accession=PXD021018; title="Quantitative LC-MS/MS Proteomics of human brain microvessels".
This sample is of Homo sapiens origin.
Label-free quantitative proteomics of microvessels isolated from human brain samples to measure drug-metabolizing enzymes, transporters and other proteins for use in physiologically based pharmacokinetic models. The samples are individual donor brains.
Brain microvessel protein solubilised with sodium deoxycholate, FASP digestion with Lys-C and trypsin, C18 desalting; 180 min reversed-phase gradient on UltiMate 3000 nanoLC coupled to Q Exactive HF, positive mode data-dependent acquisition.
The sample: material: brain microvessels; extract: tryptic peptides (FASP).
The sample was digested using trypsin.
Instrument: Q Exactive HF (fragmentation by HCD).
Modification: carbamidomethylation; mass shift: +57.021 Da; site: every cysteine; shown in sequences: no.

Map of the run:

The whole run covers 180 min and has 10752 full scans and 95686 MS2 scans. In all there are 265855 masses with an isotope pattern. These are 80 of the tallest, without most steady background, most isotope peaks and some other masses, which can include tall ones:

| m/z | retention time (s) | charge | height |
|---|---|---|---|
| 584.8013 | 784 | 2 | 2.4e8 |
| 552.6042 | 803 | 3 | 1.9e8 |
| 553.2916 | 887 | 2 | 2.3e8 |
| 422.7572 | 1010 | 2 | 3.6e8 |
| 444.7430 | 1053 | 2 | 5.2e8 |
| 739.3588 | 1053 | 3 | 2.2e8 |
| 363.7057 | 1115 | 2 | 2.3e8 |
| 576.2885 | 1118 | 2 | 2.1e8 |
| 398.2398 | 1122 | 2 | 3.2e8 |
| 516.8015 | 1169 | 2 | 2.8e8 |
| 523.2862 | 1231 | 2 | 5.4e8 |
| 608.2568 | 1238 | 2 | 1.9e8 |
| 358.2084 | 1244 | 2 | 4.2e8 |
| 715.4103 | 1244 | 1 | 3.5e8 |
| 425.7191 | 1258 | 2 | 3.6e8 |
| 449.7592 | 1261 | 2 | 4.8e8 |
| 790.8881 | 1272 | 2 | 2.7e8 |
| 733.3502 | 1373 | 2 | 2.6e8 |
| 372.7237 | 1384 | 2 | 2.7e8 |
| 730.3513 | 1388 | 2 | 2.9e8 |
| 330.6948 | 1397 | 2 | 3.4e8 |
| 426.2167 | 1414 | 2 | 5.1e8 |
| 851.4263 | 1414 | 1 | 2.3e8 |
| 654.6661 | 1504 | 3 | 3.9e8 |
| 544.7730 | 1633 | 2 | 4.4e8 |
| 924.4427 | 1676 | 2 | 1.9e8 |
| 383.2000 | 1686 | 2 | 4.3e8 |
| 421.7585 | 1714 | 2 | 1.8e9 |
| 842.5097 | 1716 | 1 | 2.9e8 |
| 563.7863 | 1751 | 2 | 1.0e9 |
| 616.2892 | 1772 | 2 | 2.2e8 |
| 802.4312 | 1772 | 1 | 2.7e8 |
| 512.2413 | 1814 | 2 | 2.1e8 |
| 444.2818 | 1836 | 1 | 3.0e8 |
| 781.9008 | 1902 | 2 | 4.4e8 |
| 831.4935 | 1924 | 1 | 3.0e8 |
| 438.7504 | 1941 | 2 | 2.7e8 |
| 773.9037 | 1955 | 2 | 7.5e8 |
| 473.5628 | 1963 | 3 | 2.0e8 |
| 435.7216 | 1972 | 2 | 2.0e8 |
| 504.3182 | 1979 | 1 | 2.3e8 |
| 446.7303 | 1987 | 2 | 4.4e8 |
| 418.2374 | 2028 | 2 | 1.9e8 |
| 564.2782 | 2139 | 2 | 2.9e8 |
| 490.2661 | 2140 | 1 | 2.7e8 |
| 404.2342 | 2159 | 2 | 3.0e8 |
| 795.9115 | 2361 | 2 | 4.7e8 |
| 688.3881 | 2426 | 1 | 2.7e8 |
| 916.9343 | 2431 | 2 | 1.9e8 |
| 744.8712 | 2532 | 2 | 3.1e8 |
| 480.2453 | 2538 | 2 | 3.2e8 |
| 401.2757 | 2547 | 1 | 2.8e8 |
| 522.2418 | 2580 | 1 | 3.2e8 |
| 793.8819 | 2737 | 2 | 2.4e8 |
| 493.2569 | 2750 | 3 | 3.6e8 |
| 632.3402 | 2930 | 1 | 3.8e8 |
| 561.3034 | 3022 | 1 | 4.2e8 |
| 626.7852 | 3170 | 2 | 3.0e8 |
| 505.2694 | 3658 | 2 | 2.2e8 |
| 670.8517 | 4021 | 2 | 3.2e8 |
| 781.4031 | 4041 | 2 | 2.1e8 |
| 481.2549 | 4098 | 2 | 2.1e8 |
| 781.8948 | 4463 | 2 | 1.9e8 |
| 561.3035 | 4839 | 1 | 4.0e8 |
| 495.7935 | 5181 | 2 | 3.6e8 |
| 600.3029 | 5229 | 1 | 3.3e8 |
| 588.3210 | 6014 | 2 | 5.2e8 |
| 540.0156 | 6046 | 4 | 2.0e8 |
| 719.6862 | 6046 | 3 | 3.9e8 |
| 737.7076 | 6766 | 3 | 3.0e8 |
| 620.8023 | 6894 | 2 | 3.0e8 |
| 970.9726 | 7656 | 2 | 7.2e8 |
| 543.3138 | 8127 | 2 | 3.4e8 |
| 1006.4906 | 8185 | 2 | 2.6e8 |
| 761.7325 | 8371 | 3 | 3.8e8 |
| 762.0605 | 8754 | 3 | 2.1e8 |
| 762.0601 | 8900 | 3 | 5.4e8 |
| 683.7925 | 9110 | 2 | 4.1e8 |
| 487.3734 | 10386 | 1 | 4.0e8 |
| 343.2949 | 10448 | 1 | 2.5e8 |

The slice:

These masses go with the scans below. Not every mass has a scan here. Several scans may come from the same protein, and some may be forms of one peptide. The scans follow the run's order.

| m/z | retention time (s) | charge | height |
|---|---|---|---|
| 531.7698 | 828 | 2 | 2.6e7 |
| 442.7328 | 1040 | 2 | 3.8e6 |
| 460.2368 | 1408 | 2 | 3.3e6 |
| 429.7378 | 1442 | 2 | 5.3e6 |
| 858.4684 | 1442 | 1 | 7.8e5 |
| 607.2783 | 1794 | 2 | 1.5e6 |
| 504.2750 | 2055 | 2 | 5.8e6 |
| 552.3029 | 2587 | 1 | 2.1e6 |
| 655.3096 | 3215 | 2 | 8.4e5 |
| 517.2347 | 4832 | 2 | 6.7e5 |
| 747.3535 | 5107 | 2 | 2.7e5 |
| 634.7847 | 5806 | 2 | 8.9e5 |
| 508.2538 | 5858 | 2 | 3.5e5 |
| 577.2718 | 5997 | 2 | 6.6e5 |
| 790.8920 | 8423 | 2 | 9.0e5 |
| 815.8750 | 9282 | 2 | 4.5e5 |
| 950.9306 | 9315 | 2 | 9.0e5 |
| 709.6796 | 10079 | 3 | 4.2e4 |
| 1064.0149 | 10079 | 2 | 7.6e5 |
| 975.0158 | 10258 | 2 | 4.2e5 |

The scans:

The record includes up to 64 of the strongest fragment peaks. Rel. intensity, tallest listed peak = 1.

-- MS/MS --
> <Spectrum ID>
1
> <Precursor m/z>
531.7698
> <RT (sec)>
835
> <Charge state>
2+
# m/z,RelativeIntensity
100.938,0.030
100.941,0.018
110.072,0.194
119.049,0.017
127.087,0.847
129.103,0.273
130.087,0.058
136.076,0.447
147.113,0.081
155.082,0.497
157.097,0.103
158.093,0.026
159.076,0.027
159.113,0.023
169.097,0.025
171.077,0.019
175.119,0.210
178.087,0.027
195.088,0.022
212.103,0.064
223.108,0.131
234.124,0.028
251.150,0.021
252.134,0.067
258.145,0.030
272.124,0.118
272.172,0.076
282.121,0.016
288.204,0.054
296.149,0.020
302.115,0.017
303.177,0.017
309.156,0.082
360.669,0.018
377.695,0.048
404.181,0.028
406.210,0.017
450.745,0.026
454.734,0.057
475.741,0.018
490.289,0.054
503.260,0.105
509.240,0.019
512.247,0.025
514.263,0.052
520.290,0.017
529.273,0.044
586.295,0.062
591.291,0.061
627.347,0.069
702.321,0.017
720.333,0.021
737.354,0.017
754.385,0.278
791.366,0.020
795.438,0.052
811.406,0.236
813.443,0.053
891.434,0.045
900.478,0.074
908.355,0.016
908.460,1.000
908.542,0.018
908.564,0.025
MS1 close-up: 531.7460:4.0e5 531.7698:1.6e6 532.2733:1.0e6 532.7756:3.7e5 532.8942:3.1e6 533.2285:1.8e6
Best candidate: GPPP(+15.99)GSANPPR (very low); or GPPGPSANP(+15.99)PR (very low)
Peak annotations for the first candidate: a2 at 127.09, b2 at 155.08, y1-NH3 at 158.09, int(SA) at 159.08, int(P(+15.99)G) at 171.08, y1 at 175.12, int(NP) at 212.10, b3-H2O at 234.12, b3 at 252.13, y2 at 272.17, int(NPP) at 309.16, y8++ at 406.21, y9++ at 454.73, y10++ at 503.26, b6 at 509.24, b9 at 791.37, y8 at 811.41, y9-NH3 at 891.43, y9 at 908.46

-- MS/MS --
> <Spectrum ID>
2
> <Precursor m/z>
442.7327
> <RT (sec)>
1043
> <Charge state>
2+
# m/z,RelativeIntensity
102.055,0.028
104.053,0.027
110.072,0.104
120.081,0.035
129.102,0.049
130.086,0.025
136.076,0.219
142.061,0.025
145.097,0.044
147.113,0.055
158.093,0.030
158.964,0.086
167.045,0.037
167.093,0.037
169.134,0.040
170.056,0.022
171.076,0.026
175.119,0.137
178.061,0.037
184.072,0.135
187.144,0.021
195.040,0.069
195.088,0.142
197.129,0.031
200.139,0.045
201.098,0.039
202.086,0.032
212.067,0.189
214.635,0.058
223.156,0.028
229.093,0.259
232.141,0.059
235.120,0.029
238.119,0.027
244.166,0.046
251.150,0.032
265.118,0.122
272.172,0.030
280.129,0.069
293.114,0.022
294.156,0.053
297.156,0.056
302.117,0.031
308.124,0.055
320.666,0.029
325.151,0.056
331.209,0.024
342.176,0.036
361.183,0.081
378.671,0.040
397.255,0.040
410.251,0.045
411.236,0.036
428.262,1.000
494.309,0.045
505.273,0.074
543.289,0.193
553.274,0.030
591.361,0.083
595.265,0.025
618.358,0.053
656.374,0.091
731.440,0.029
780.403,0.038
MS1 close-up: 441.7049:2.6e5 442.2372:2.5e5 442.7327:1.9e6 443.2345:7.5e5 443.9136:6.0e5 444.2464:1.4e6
Best candidate: NNIDPVGR (high)
Peak annotations: y1-NH3 at 158.09, int(PV-CO) at 169.13, y1 at 175.12, int(PV) at 197.13, a2 at 201.10, b2-NH3 at 212.07, y4++ at 214.64, b2 at 229.09, y2 at 232.14, b3-NH3 at 325.15, y3 at 331.21, b3 at 342.18, y4-H2O at 410.25, y4-NH3 at 411.24, y4 at 428.26, y5 at 543.29, y6 at 656.37

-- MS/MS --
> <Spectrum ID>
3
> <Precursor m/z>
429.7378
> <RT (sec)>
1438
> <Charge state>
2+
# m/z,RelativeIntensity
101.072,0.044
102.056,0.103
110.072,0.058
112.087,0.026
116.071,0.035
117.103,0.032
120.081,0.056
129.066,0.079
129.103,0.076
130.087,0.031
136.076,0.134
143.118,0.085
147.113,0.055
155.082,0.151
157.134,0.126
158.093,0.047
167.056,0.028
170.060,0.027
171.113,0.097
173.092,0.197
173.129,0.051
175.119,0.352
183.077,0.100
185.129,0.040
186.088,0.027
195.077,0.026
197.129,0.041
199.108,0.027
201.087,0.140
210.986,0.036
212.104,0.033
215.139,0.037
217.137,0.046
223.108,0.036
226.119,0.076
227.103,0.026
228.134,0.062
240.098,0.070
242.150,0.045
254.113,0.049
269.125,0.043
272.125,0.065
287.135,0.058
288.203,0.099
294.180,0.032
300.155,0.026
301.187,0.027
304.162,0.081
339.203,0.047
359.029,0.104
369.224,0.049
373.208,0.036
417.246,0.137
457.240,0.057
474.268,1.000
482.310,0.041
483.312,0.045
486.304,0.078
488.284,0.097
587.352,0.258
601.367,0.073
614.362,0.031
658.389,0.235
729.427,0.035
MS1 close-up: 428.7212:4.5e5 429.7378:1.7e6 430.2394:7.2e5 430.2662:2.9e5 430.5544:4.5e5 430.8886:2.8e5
Best candidate: EAALQAQK (fairly high)
Peak annotations: immonium Q at 101.07, a1 at 102.06, y1-H2O at 129.10, y1-NH3 at 130.09, y1 at 147.11, int(AL-CO) at 157.13, a2 at 173.09, b2-H2O at 183.08, int(AL) at 185.13, b2 at 201.09, int(LQ) at 242.15, b3-H2O at 254.11, b3 at 272.13, y5++ at 294.18, y4-NH3 at 457.24, y4 at 474.27, y5 at 587.35, y6 at 658.39, y7 at 729.43

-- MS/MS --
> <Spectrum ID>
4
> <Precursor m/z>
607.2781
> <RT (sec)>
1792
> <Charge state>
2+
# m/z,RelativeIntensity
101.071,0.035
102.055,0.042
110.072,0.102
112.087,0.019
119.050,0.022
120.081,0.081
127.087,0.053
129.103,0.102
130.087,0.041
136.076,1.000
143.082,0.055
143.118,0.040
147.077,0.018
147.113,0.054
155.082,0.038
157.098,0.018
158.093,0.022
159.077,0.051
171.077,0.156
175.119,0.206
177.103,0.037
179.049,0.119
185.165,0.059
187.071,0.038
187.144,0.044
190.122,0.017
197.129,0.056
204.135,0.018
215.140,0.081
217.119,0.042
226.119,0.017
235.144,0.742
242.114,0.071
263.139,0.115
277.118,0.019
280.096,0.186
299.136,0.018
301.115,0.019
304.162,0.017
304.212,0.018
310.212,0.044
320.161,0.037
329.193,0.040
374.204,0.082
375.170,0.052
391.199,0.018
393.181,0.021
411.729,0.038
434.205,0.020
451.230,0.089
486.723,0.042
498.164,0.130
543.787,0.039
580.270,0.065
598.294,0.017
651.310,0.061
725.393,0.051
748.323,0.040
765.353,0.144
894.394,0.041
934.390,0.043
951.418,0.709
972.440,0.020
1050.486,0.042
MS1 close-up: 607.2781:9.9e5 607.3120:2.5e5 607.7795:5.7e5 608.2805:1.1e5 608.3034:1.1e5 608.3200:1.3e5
Best candidate: YVGENAEFER (high)
Peak annotations: immonium E at 102.06, immonium R-NH3 at 112.09, immonium F at 120.08, int(VG-CO) at 129.10, immonium Y at 136.08, int(VG) at 157.10, y1-NH3 at 158.09, int(GE-CO) at 159.08, y1 at 175.12, int(GE) at 187.07, a2 at 235.14, b2 at 263.14, int(EF) at 277.12, int(GEN) at 301.12, y2 at 304.16, b3 at 320.16, y3-NH3 at 434.21, y3 at 451.23, y4 at 580.27, y5 at 651.31, y6-NH3 at 748.32, y6 at 765.35, y7 at 894.39, y8-NH3 at 934.39, y8 at 951.42, y9 at 1050.49

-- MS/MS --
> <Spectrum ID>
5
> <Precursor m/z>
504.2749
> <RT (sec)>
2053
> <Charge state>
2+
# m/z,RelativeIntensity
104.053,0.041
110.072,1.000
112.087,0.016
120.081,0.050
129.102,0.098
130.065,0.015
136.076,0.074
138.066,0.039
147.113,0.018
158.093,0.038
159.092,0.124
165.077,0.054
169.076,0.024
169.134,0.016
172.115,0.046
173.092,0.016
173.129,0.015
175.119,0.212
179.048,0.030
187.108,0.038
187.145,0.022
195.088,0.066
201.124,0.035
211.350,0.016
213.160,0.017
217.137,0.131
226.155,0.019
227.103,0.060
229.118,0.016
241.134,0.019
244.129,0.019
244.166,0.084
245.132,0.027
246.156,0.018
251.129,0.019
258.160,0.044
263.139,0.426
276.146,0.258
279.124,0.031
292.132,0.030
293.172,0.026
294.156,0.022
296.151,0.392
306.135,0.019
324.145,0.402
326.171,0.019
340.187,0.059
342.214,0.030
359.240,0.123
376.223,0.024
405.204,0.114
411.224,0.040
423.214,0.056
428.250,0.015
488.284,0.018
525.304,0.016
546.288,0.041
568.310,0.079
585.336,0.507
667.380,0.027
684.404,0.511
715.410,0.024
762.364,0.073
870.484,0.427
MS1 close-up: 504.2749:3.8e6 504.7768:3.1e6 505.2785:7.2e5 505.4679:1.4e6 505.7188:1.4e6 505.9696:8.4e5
Best candidate: HWVPELAR (high)
Peak annotations: immonium H at 110.07, immonium R-NH3 at 112.09, y1-NH3 at 158.09, immonium W at 159.09, y1 at 175.12, int(PE) at 227.10, y2 at 246.16, y5++ at 293.17, a2 at 296.15, b2-H2O at 306.14, b2 at 324.15, int(VPE) at 326.17, int(PEL) at 340.19, y3-NH3 at 342.21, y3 at 359.24, b3-H2O at 405.20, int(PELA) at 411.22, b3 at 423.21, y4 at 488.28, y5-NH3 at 568.31, y5 at 585.34, y6-NH3 at 667.38, y6 at 684.40, y7 at 870.48

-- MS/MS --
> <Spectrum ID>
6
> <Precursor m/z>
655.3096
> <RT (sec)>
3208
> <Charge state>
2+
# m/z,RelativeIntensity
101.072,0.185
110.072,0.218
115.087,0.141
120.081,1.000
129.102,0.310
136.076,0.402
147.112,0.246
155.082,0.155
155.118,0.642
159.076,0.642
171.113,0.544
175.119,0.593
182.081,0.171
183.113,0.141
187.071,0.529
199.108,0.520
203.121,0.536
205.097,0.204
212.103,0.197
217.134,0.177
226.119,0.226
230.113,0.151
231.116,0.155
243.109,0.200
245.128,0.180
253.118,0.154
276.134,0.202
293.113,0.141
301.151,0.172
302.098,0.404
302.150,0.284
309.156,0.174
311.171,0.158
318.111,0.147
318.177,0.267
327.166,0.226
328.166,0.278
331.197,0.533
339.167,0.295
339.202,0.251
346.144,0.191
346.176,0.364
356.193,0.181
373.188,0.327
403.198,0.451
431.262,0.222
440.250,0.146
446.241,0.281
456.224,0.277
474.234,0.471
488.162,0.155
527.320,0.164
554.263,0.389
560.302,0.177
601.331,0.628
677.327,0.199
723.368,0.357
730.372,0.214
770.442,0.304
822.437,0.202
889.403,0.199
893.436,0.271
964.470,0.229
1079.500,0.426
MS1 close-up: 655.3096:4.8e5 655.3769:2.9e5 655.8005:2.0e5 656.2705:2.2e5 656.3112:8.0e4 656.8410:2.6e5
Best candidate: VMDAYEPEISR (high)
Peak annotations: immonium Y at 136.08, y1 at 175.12, a2 at 203.12, b2 at 231.12, int(MDA) at 318.11, b3 at 346.14, y5 at 601.33, y6 at 730.37, y7 at 893.44, y8 at 964.47, y9 at 1079.50

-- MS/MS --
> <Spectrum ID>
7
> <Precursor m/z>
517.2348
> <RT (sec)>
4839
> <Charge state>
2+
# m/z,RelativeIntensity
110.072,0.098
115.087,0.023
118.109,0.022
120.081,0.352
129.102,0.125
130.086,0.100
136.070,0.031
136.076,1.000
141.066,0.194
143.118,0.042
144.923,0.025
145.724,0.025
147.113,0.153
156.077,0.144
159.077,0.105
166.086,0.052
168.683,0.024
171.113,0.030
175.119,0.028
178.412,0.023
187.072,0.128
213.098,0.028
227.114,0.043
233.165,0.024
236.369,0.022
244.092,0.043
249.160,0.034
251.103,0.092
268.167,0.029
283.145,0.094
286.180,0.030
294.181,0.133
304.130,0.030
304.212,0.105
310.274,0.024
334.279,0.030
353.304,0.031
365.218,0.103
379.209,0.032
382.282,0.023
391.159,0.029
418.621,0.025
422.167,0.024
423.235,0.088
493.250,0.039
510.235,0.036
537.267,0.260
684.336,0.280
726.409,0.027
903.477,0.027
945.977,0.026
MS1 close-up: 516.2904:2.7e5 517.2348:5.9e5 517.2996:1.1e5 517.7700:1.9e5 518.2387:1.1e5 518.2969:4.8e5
Best candidate: ADYFGDAFK (high)
Peak annotations: immonium F at 120.08, y1-H2O at 129.10, y1-NH3 at 130.09, immonium Y at 136.08, y1 at 147.11, a2 at 159.08, b2 at 187.07, int(GDA) at 244.09, y2 at 294.18, y3 at 365.22, int(FGDA) at 391.16, y5 at 537.27, y6 at 684.34

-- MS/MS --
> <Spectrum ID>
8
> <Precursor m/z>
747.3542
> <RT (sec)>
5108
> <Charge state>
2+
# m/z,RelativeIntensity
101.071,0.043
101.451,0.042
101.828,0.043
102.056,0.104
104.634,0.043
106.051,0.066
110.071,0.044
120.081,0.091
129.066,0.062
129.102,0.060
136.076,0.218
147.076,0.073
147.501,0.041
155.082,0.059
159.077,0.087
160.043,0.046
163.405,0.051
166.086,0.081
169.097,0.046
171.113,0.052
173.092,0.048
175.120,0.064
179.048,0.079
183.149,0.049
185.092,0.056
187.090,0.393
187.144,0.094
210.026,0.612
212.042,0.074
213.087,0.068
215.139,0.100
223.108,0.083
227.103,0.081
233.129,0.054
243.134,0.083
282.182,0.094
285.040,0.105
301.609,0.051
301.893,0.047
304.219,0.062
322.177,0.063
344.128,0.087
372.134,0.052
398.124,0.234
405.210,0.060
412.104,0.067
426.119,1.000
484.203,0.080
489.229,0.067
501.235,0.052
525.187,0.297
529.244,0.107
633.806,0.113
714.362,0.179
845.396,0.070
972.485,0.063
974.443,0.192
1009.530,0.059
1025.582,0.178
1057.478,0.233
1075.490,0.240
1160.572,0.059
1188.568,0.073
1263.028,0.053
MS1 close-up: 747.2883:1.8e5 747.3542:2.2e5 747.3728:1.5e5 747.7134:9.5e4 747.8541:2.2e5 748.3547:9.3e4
Best candidate: TIRPMDMETIEAS (high)
Peak annotations: immonium E at 102.06, y1 at 106.05, y2-H2O at 159.08, a2 at 187.14, b2 at 215.14, b9-H2O++ at 529.24, b6 at 714.36, b7 at 845.40, b8 at 974.44, b9-H2O at 1057.48, b9 at 1075.49, a10 at 1160.57, b10 at 1188.57

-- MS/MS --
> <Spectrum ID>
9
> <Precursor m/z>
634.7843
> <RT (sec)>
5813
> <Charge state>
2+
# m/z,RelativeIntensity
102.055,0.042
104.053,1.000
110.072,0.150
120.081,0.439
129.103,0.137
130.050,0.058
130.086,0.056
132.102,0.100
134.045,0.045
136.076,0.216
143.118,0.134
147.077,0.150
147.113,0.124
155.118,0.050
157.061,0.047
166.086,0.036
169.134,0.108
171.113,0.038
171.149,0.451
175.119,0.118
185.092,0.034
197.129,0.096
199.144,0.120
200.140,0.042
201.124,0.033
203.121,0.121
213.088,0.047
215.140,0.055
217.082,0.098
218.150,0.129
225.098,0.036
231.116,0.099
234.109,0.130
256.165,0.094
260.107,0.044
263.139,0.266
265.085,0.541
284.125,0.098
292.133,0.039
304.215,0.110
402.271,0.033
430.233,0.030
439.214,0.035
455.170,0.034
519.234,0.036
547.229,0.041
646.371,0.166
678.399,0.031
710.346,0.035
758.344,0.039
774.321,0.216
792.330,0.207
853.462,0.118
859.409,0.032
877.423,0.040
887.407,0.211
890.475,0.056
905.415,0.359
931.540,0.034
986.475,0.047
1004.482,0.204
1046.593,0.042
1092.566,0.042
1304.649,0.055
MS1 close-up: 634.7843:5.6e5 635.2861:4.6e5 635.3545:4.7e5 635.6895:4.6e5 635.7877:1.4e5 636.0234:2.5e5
Best candidate: FFDHSGTLVMD (high)
Peak annotations: immonium M at 104.05, immonium H at 110.07, immonium F at 120.08, y1 at 134.05, int(TL-H2O) at 197.13, int(VM-CO) at 203.12, int(TL) at 215.14, int(HS) at 225.10, int(VM) at 231.12, y2 at 265.09, a4 at 519.23, b4 at 547.23, b7-H2O at 774.32, b7 at 792.33, a8 at 877.42, b8-H2O at 887.41, b8 at 905.42, b9-H2O at 986.48, b9 at 1004.48

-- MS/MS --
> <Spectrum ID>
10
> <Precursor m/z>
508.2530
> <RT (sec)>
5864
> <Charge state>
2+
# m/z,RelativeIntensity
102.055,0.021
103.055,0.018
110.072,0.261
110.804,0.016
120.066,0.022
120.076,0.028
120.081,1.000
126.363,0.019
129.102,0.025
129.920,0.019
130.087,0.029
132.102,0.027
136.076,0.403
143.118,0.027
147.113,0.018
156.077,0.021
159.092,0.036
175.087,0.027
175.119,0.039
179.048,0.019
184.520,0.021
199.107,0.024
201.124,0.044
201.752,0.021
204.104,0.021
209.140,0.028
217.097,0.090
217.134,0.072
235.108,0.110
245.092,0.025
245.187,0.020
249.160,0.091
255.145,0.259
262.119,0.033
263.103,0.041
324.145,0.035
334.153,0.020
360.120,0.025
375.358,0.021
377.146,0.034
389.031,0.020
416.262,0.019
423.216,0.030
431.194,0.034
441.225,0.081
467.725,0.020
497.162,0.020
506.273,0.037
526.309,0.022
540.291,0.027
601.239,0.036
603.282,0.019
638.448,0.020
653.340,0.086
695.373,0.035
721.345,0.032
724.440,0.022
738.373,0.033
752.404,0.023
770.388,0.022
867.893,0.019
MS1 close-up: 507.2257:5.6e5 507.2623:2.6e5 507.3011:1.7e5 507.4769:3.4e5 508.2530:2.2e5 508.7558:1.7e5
Best candidate: FNDVVWHV (high)
Peak annotations: immonium H at 110.07, immonium F at 120.08, immonium W at 159.09, b2-NH3 at 245.09, y2 at 255.15, b2 at 262.12, int(WH) at 324.15, b3-NH3 at 360.12, b3 at 377.15, y3-H2O at 423.22, y3 at 441.23, y4 at 540.29

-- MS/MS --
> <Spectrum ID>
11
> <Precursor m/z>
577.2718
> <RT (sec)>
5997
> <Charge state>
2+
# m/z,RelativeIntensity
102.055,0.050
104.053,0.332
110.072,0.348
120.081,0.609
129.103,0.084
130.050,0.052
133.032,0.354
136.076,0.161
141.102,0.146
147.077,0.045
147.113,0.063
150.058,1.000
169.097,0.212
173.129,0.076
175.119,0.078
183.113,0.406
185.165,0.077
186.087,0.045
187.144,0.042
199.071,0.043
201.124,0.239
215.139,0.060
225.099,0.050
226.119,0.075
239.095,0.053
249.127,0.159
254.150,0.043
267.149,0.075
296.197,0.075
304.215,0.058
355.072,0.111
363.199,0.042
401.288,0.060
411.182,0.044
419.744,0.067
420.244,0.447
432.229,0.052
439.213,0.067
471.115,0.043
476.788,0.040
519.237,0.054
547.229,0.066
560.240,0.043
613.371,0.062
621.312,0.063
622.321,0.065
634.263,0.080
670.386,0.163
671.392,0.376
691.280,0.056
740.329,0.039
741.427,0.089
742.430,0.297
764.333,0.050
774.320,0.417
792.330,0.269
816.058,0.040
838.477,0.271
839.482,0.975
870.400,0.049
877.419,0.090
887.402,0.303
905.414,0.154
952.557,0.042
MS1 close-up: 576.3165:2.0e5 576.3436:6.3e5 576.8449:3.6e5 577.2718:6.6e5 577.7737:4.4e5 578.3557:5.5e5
Against scan 9, the neutral mass is about 115.03 Da lighter. The peaks in common include scan 9's b4, b7 and b8. Shifted by that mass: that scan's y2 to 150.06 (y1 here).
Best candidate: FFDHSGTLVM (high)
Peak annotations: immonium M at 104.05, immonium H at 110.07, immonium F at 120.08, y1 at 150.06, y2 at 249.13, a2 at 267.15, a4 at 519.24, b4 at 547.23, b5 at 634.26, b6 at 691.28, a7 at 764.33, b7-H2O at 774.32, b7 at 792.33, a8 at 877.42, b8-H2O at 887.40, b8 at 905.41

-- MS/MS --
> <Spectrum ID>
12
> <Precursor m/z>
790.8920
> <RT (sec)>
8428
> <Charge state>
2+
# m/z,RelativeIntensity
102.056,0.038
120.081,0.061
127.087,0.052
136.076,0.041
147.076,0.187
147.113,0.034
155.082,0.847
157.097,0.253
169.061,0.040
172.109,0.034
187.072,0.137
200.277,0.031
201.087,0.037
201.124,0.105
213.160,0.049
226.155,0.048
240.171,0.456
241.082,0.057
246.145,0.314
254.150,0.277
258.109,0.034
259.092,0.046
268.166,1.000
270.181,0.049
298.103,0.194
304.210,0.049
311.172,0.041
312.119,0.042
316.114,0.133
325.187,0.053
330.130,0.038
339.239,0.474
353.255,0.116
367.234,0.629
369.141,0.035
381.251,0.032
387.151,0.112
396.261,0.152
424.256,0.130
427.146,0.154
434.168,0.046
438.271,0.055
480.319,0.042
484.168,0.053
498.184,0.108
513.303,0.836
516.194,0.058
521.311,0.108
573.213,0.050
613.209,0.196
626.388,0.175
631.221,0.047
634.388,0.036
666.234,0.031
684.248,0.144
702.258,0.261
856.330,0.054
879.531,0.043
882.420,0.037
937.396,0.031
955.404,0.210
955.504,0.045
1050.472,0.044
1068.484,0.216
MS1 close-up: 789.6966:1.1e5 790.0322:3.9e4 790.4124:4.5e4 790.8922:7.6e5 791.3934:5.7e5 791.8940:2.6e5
Best candidate: EGEEADAPGVIPGIVGA (high)
Peak annotations: a1 at 102.06, y2 at 147.08, b2-H2O at 169.06, b2 at 187.07, y3 at 246.15, int(PGV) at 254.15, int(ADA) at 258.11, int(IPG) at 268.17, int(GVI) at 270.18, b3-H2O at 298.10, int(EEA-H2O) at 312.12, b3 at 316.11, int(APGV) at 325.19, int(EEA) at 330.13, int(PGVI) at 367.23, int(IPGI) at 381.25, int(GEEA) at 387.15, int(PGIVG) at 424.26, b4-H2O at 427.15, b5-H2O at 498.18, y6 at 513.30, b5 at 516.19, int(PGVIPG) at 521.31, b6-H2O at 613.21, y7 at 626.39, b6 at 631.22, b7-H2O at 684.25, b7 at 702.26, b9 at 856.33, y10 at 879.53, b10-H2O at 937.40, b10 at 955.40, b11-H2O at 1050.47, b11 at 1068.48

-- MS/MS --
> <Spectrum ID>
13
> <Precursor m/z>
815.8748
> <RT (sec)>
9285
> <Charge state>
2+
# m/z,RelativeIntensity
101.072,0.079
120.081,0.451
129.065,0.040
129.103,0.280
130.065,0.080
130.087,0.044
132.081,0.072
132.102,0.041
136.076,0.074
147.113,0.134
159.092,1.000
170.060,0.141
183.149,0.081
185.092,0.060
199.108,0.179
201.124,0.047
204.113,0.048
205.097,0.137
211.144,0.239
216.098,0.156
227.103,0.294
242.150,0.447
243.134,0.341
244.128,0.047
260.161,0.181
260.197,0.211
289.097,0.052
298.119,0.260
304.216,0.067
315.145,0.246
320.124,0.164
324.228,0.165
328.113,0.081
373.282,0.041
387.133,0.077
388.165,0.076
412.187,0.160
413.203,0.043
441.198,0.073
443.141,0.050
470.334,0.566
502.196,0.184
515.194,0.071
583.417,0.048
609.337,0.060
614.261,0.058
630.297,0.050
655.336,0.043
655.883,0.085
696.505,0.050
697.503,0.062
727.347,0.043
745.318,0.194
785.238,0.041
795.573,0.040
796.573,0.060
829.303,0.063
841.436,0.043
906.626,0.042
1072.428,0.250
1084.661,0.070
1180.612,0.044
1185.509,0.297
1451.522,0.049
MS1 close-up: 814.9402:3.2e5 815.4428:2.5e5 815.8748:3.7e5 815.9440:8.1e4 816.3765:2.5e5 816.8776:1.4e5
Best candidate: KDPTGMDPDDIWQL (high)
Peak annotations: immonium Q at 101.07, y1 at 132.10, immonium W at 159.09, b2-NH3 at 227.10, y2-H2O at 242.15, y2-NH3 at 243.13, b2 at 244.13, y2 at 260.16, int(DPD) at 328.11, int(PDDI) at 441.20, int(DPDD) at 443.14, int(PTGMD) at 502.20, b6 at 630.30, b7 at 745.32, b10 at 1072.43, b11 at 1185.51

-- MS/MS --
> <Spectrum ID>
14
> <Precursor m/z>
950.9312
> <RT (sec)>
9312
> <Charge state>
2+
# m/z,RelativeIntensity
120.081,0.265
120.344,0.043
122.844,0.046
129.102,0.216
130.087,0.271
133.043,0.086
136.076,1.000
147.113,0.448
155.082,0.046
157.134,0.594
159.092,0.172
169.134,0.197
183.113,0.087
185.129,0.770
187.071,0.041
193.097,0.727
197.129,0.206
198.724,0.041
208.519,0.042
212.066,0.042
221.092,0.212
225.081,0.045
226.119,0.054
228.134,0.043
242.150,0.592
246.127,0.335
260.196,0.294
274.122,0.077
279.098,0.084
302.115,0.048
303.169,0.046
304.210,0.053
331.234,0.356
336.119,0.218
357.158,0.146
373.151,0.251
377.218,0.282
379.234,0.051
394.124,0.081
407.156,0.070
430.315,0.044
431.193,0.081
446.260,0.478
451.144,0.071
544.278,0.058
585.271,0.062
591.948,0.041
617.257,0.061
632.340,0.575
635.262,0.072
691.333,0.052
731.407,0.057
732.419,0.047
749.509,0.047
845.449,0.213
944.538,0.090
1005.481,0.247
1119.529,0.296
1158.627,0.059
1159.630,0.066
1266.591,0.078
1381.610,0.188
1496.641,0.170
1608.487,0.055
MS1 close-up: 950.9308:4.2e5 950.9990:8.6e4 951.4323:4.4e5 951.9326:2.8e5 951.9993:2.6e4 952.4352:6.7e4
Best candidate: LAGYDDFNCNVWDALK (high)
Peak annotations: immonium F at 120.08, y1-H2O at 129.10, y1-NH3 at 130.09, immonium C(cam) at 133.04, immonium Y at 136.08, y1 at 147.11, a2 at 157.13, immonium W at 159.09, b2 at 185.13, int(DA) at 187.07, int(GY-CO) at 193.10, int(GY) at 221.09, b3 at 242.15, y2 at 260.20, int(YD) at 279.10, int(WD) at 302.12, y3 at 331.23, int(GYD) at 336.12, int(WDA) at 373.15, int(YDD) at 394.12, int(AGYD) at 407.16, y4 at 446.26, int(GYDD) at 451.14, b6-H2O at 617.26, y5 at 632.34, b6 at 635.26, y6 at 731.41, y7 at 845.45, y8 at 1005.48, y9 at 1119.53, y10 at 1266.59, y11 at 1381.61, y12 at 1496.64

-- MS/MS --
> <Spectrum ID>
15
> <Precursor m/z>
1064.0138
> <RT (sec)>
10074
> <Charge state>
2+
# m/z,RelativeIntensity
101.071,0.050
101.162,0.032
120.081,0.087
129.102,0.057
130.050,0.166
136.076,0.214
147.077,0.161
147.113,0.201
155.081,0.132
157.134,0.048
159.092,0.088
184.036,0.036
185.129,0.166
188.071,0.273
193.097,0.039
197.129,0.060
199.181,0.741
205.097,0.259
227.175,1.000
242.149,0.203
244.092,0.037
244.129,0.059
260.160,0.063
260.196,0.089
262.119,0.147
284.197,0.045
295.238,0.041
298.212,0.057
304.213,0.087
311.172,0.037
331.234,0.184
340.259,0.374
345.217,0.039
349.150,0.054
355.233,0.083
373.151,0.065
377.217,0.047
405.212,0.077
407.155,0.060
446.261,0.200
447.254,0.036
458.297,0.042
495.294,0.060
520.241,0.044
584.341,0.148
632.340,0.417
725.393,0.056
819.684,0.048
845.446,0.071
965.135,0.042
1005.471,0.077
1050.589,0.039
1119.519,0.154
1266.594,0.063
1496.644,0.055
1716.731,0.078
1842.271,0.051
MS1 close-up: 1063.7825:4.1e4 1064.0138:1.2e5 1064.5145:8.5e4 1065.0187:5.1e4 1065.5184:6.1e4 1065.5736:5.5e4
Against scan 14, the neutral mass is about 226.17 Da heavier. Shared peaks include scan 14's y2, y3, y4, y5, y7, y9, y10 and y12.
Best candidate: LLLAGYDDFNCNVWDALK (high)
Peak annotations: immonium F at 120.08, y1-H2O at 129.10, immonium Y at 136.08, y1 at 147.11, int(LA-CO) at 157.13, immonium W at 159.09, int(LA) at 185.13, a2 at 199.18, b2 at 227.18, int(LAG) at 242.15, y2 at 260.20, int(FN) at 262.12, int(LLA) at 298.21, y3 at 331.23, b3 at 340.26, int(LLAG) at 355.23, int(WDA) at 373.15, int(LAGY) at 405.21, int(AGYD) at 407.16, y4 at 446.26, y5 at 632.34, y7 at 845.45, y9 at 1119.52, y10 at 1266.59, y12 at 1496.64, y14 at 1716.73

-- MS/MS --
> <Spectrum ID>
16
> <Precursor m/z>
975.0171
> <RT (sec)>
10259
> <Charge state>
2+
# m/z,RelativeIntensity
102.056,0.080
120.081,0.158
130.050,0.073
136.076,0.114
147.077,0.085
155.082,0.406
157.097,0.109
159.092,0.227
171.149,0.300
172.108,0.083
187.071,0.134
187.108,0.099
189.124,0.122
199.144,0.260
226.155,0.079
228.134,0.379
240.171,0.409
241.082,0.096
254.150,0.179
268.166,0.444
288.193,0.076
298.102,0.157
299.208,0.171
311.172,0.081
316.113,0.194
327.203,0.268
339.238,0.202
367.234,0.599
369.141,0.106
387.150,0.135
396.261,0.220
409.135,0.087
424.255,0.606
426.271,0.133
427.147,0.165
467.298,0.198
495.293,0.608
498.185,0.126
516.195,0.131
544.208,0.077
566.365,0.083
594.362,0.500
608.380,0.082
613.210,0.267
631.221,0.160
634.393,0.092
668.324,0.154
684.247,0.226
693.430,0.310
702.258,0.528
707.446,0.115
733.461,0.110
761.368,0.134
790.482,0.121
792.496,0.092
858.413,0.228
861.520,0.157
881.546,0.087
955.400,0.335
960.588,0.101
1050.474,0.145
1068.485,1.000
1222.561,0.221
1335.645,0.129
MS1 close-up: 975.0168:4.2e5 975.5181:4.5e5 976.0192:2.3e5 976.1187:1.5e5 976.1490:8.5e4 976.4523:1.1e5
Compared with scan 12, the neutral mass is about 368.25 Da heavier. Shared peaks include that scan's b2, b3, b5, b6, b7, b10 and b11. Shifted by that mass: scan 12's y6 to 881.55 (y10 here).
Best candidate: EGEEADAPGVIPGIVGAVVVA (high)
Peak annotations: a1 at 102.06, b2 at 187.07, y2 at 189.12, int(VGA) at 228.13, int(PGV) at 254.15, int(IPG) at 268.17, y3 at 288.19, b3-H2O at 298.10, b3 at 316.11, int(GIVG) at 327.20, int(PGVI) at 367.23, int(GEEA) at 387.15, int(PGIVG) at 424.26, b4-H2O at 427.15, int(PGIVGA) at 495.29, b5-H2O at 498.19, b5 at 516.20, b6-H2O at 613.21, b6 at 631.22, b7-H2O at 684.25, b7 at 702.26, y10 at 881.55, b10 at 955.40, b11-H2O at 1050.47, b11 at 1068.49, b13 at 1222.56, b14 at 1335.65

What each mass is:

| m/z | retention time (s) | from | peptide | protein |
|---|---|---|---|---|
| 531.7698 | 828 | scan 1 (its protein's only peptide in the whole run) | GPPP(+15.99)GSANPPR (only a guess) | KMT2C, if the peptide is right (rests on one peptide) |
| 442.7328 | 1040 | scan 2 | NNIDPVGR | GNB1 |
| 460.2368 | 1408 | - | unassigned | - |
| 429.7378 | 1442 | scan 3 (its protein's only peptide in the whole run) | EAALQAQK | SMG1 (rests on one peptide) |
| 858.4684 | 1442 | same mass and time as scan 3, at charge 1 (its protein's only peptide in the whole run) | EAALQAQK | SMG1 (rests on one peptide) |
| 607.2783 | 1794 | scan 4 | YVGENAEFER | OXCT1 |
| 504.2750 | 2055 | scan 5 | HWVPELAR | MFGE8 |
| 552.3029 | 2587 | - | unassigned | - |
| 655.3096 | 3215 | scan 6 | VMDAYEPEISR | SPCS2 |
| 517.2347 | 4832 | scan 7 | ADYFGDAFK | PDCD6IP |
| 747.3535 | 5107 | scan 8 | TIRPMDMETIEAS | PDHB |
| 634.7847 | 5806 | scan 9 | FFDHSGTLVMD | SPCS2 |
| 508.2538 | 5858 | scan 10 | FNDVVWHV | SEC13 |
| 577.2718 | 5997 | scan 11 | FFDHSGTLVM | SPCS2 |
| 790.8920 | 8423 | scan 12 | EGEEADAPGVIPGIVGA | CD99 |
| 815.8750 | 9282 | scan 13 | KDPTGMDPDDIWQL | SPCS2 |
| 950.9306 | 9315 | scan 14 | LAGYDDFNCNVWDALK | GNB1 |
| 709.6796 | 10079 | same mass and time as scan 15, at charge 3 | LLLAGYDDFNCNVWDALK | GNB1 |
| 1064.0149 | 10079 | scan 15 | LLLAGYDDFNCNVWDALK | GNB1 |
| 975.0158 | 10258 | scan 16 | EGEEADAPGVIPGIVGAVVVA | CD99 |

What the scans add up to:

- Scans 2, 14 and 15: 3 peptides of Guanine nucleotide-binding protein G(I)/G(S)/G(T) subunit beta-1 (GNB1, P62873). These scans cover residues 35-42 and 284-301 of its 340 residues.
- Scans 6, 9, 11 and 13: 4 peptides of Signal peptidase complex subunit 2 (SPCS2, Q15005). These scans cover residues 146-159 and 196-214 of its 226 residues.
- Scans 12 and 16: 2 peptides of CD99 antigen (CD99, P14209). These scans cover residues 117-137 of its 185 residues.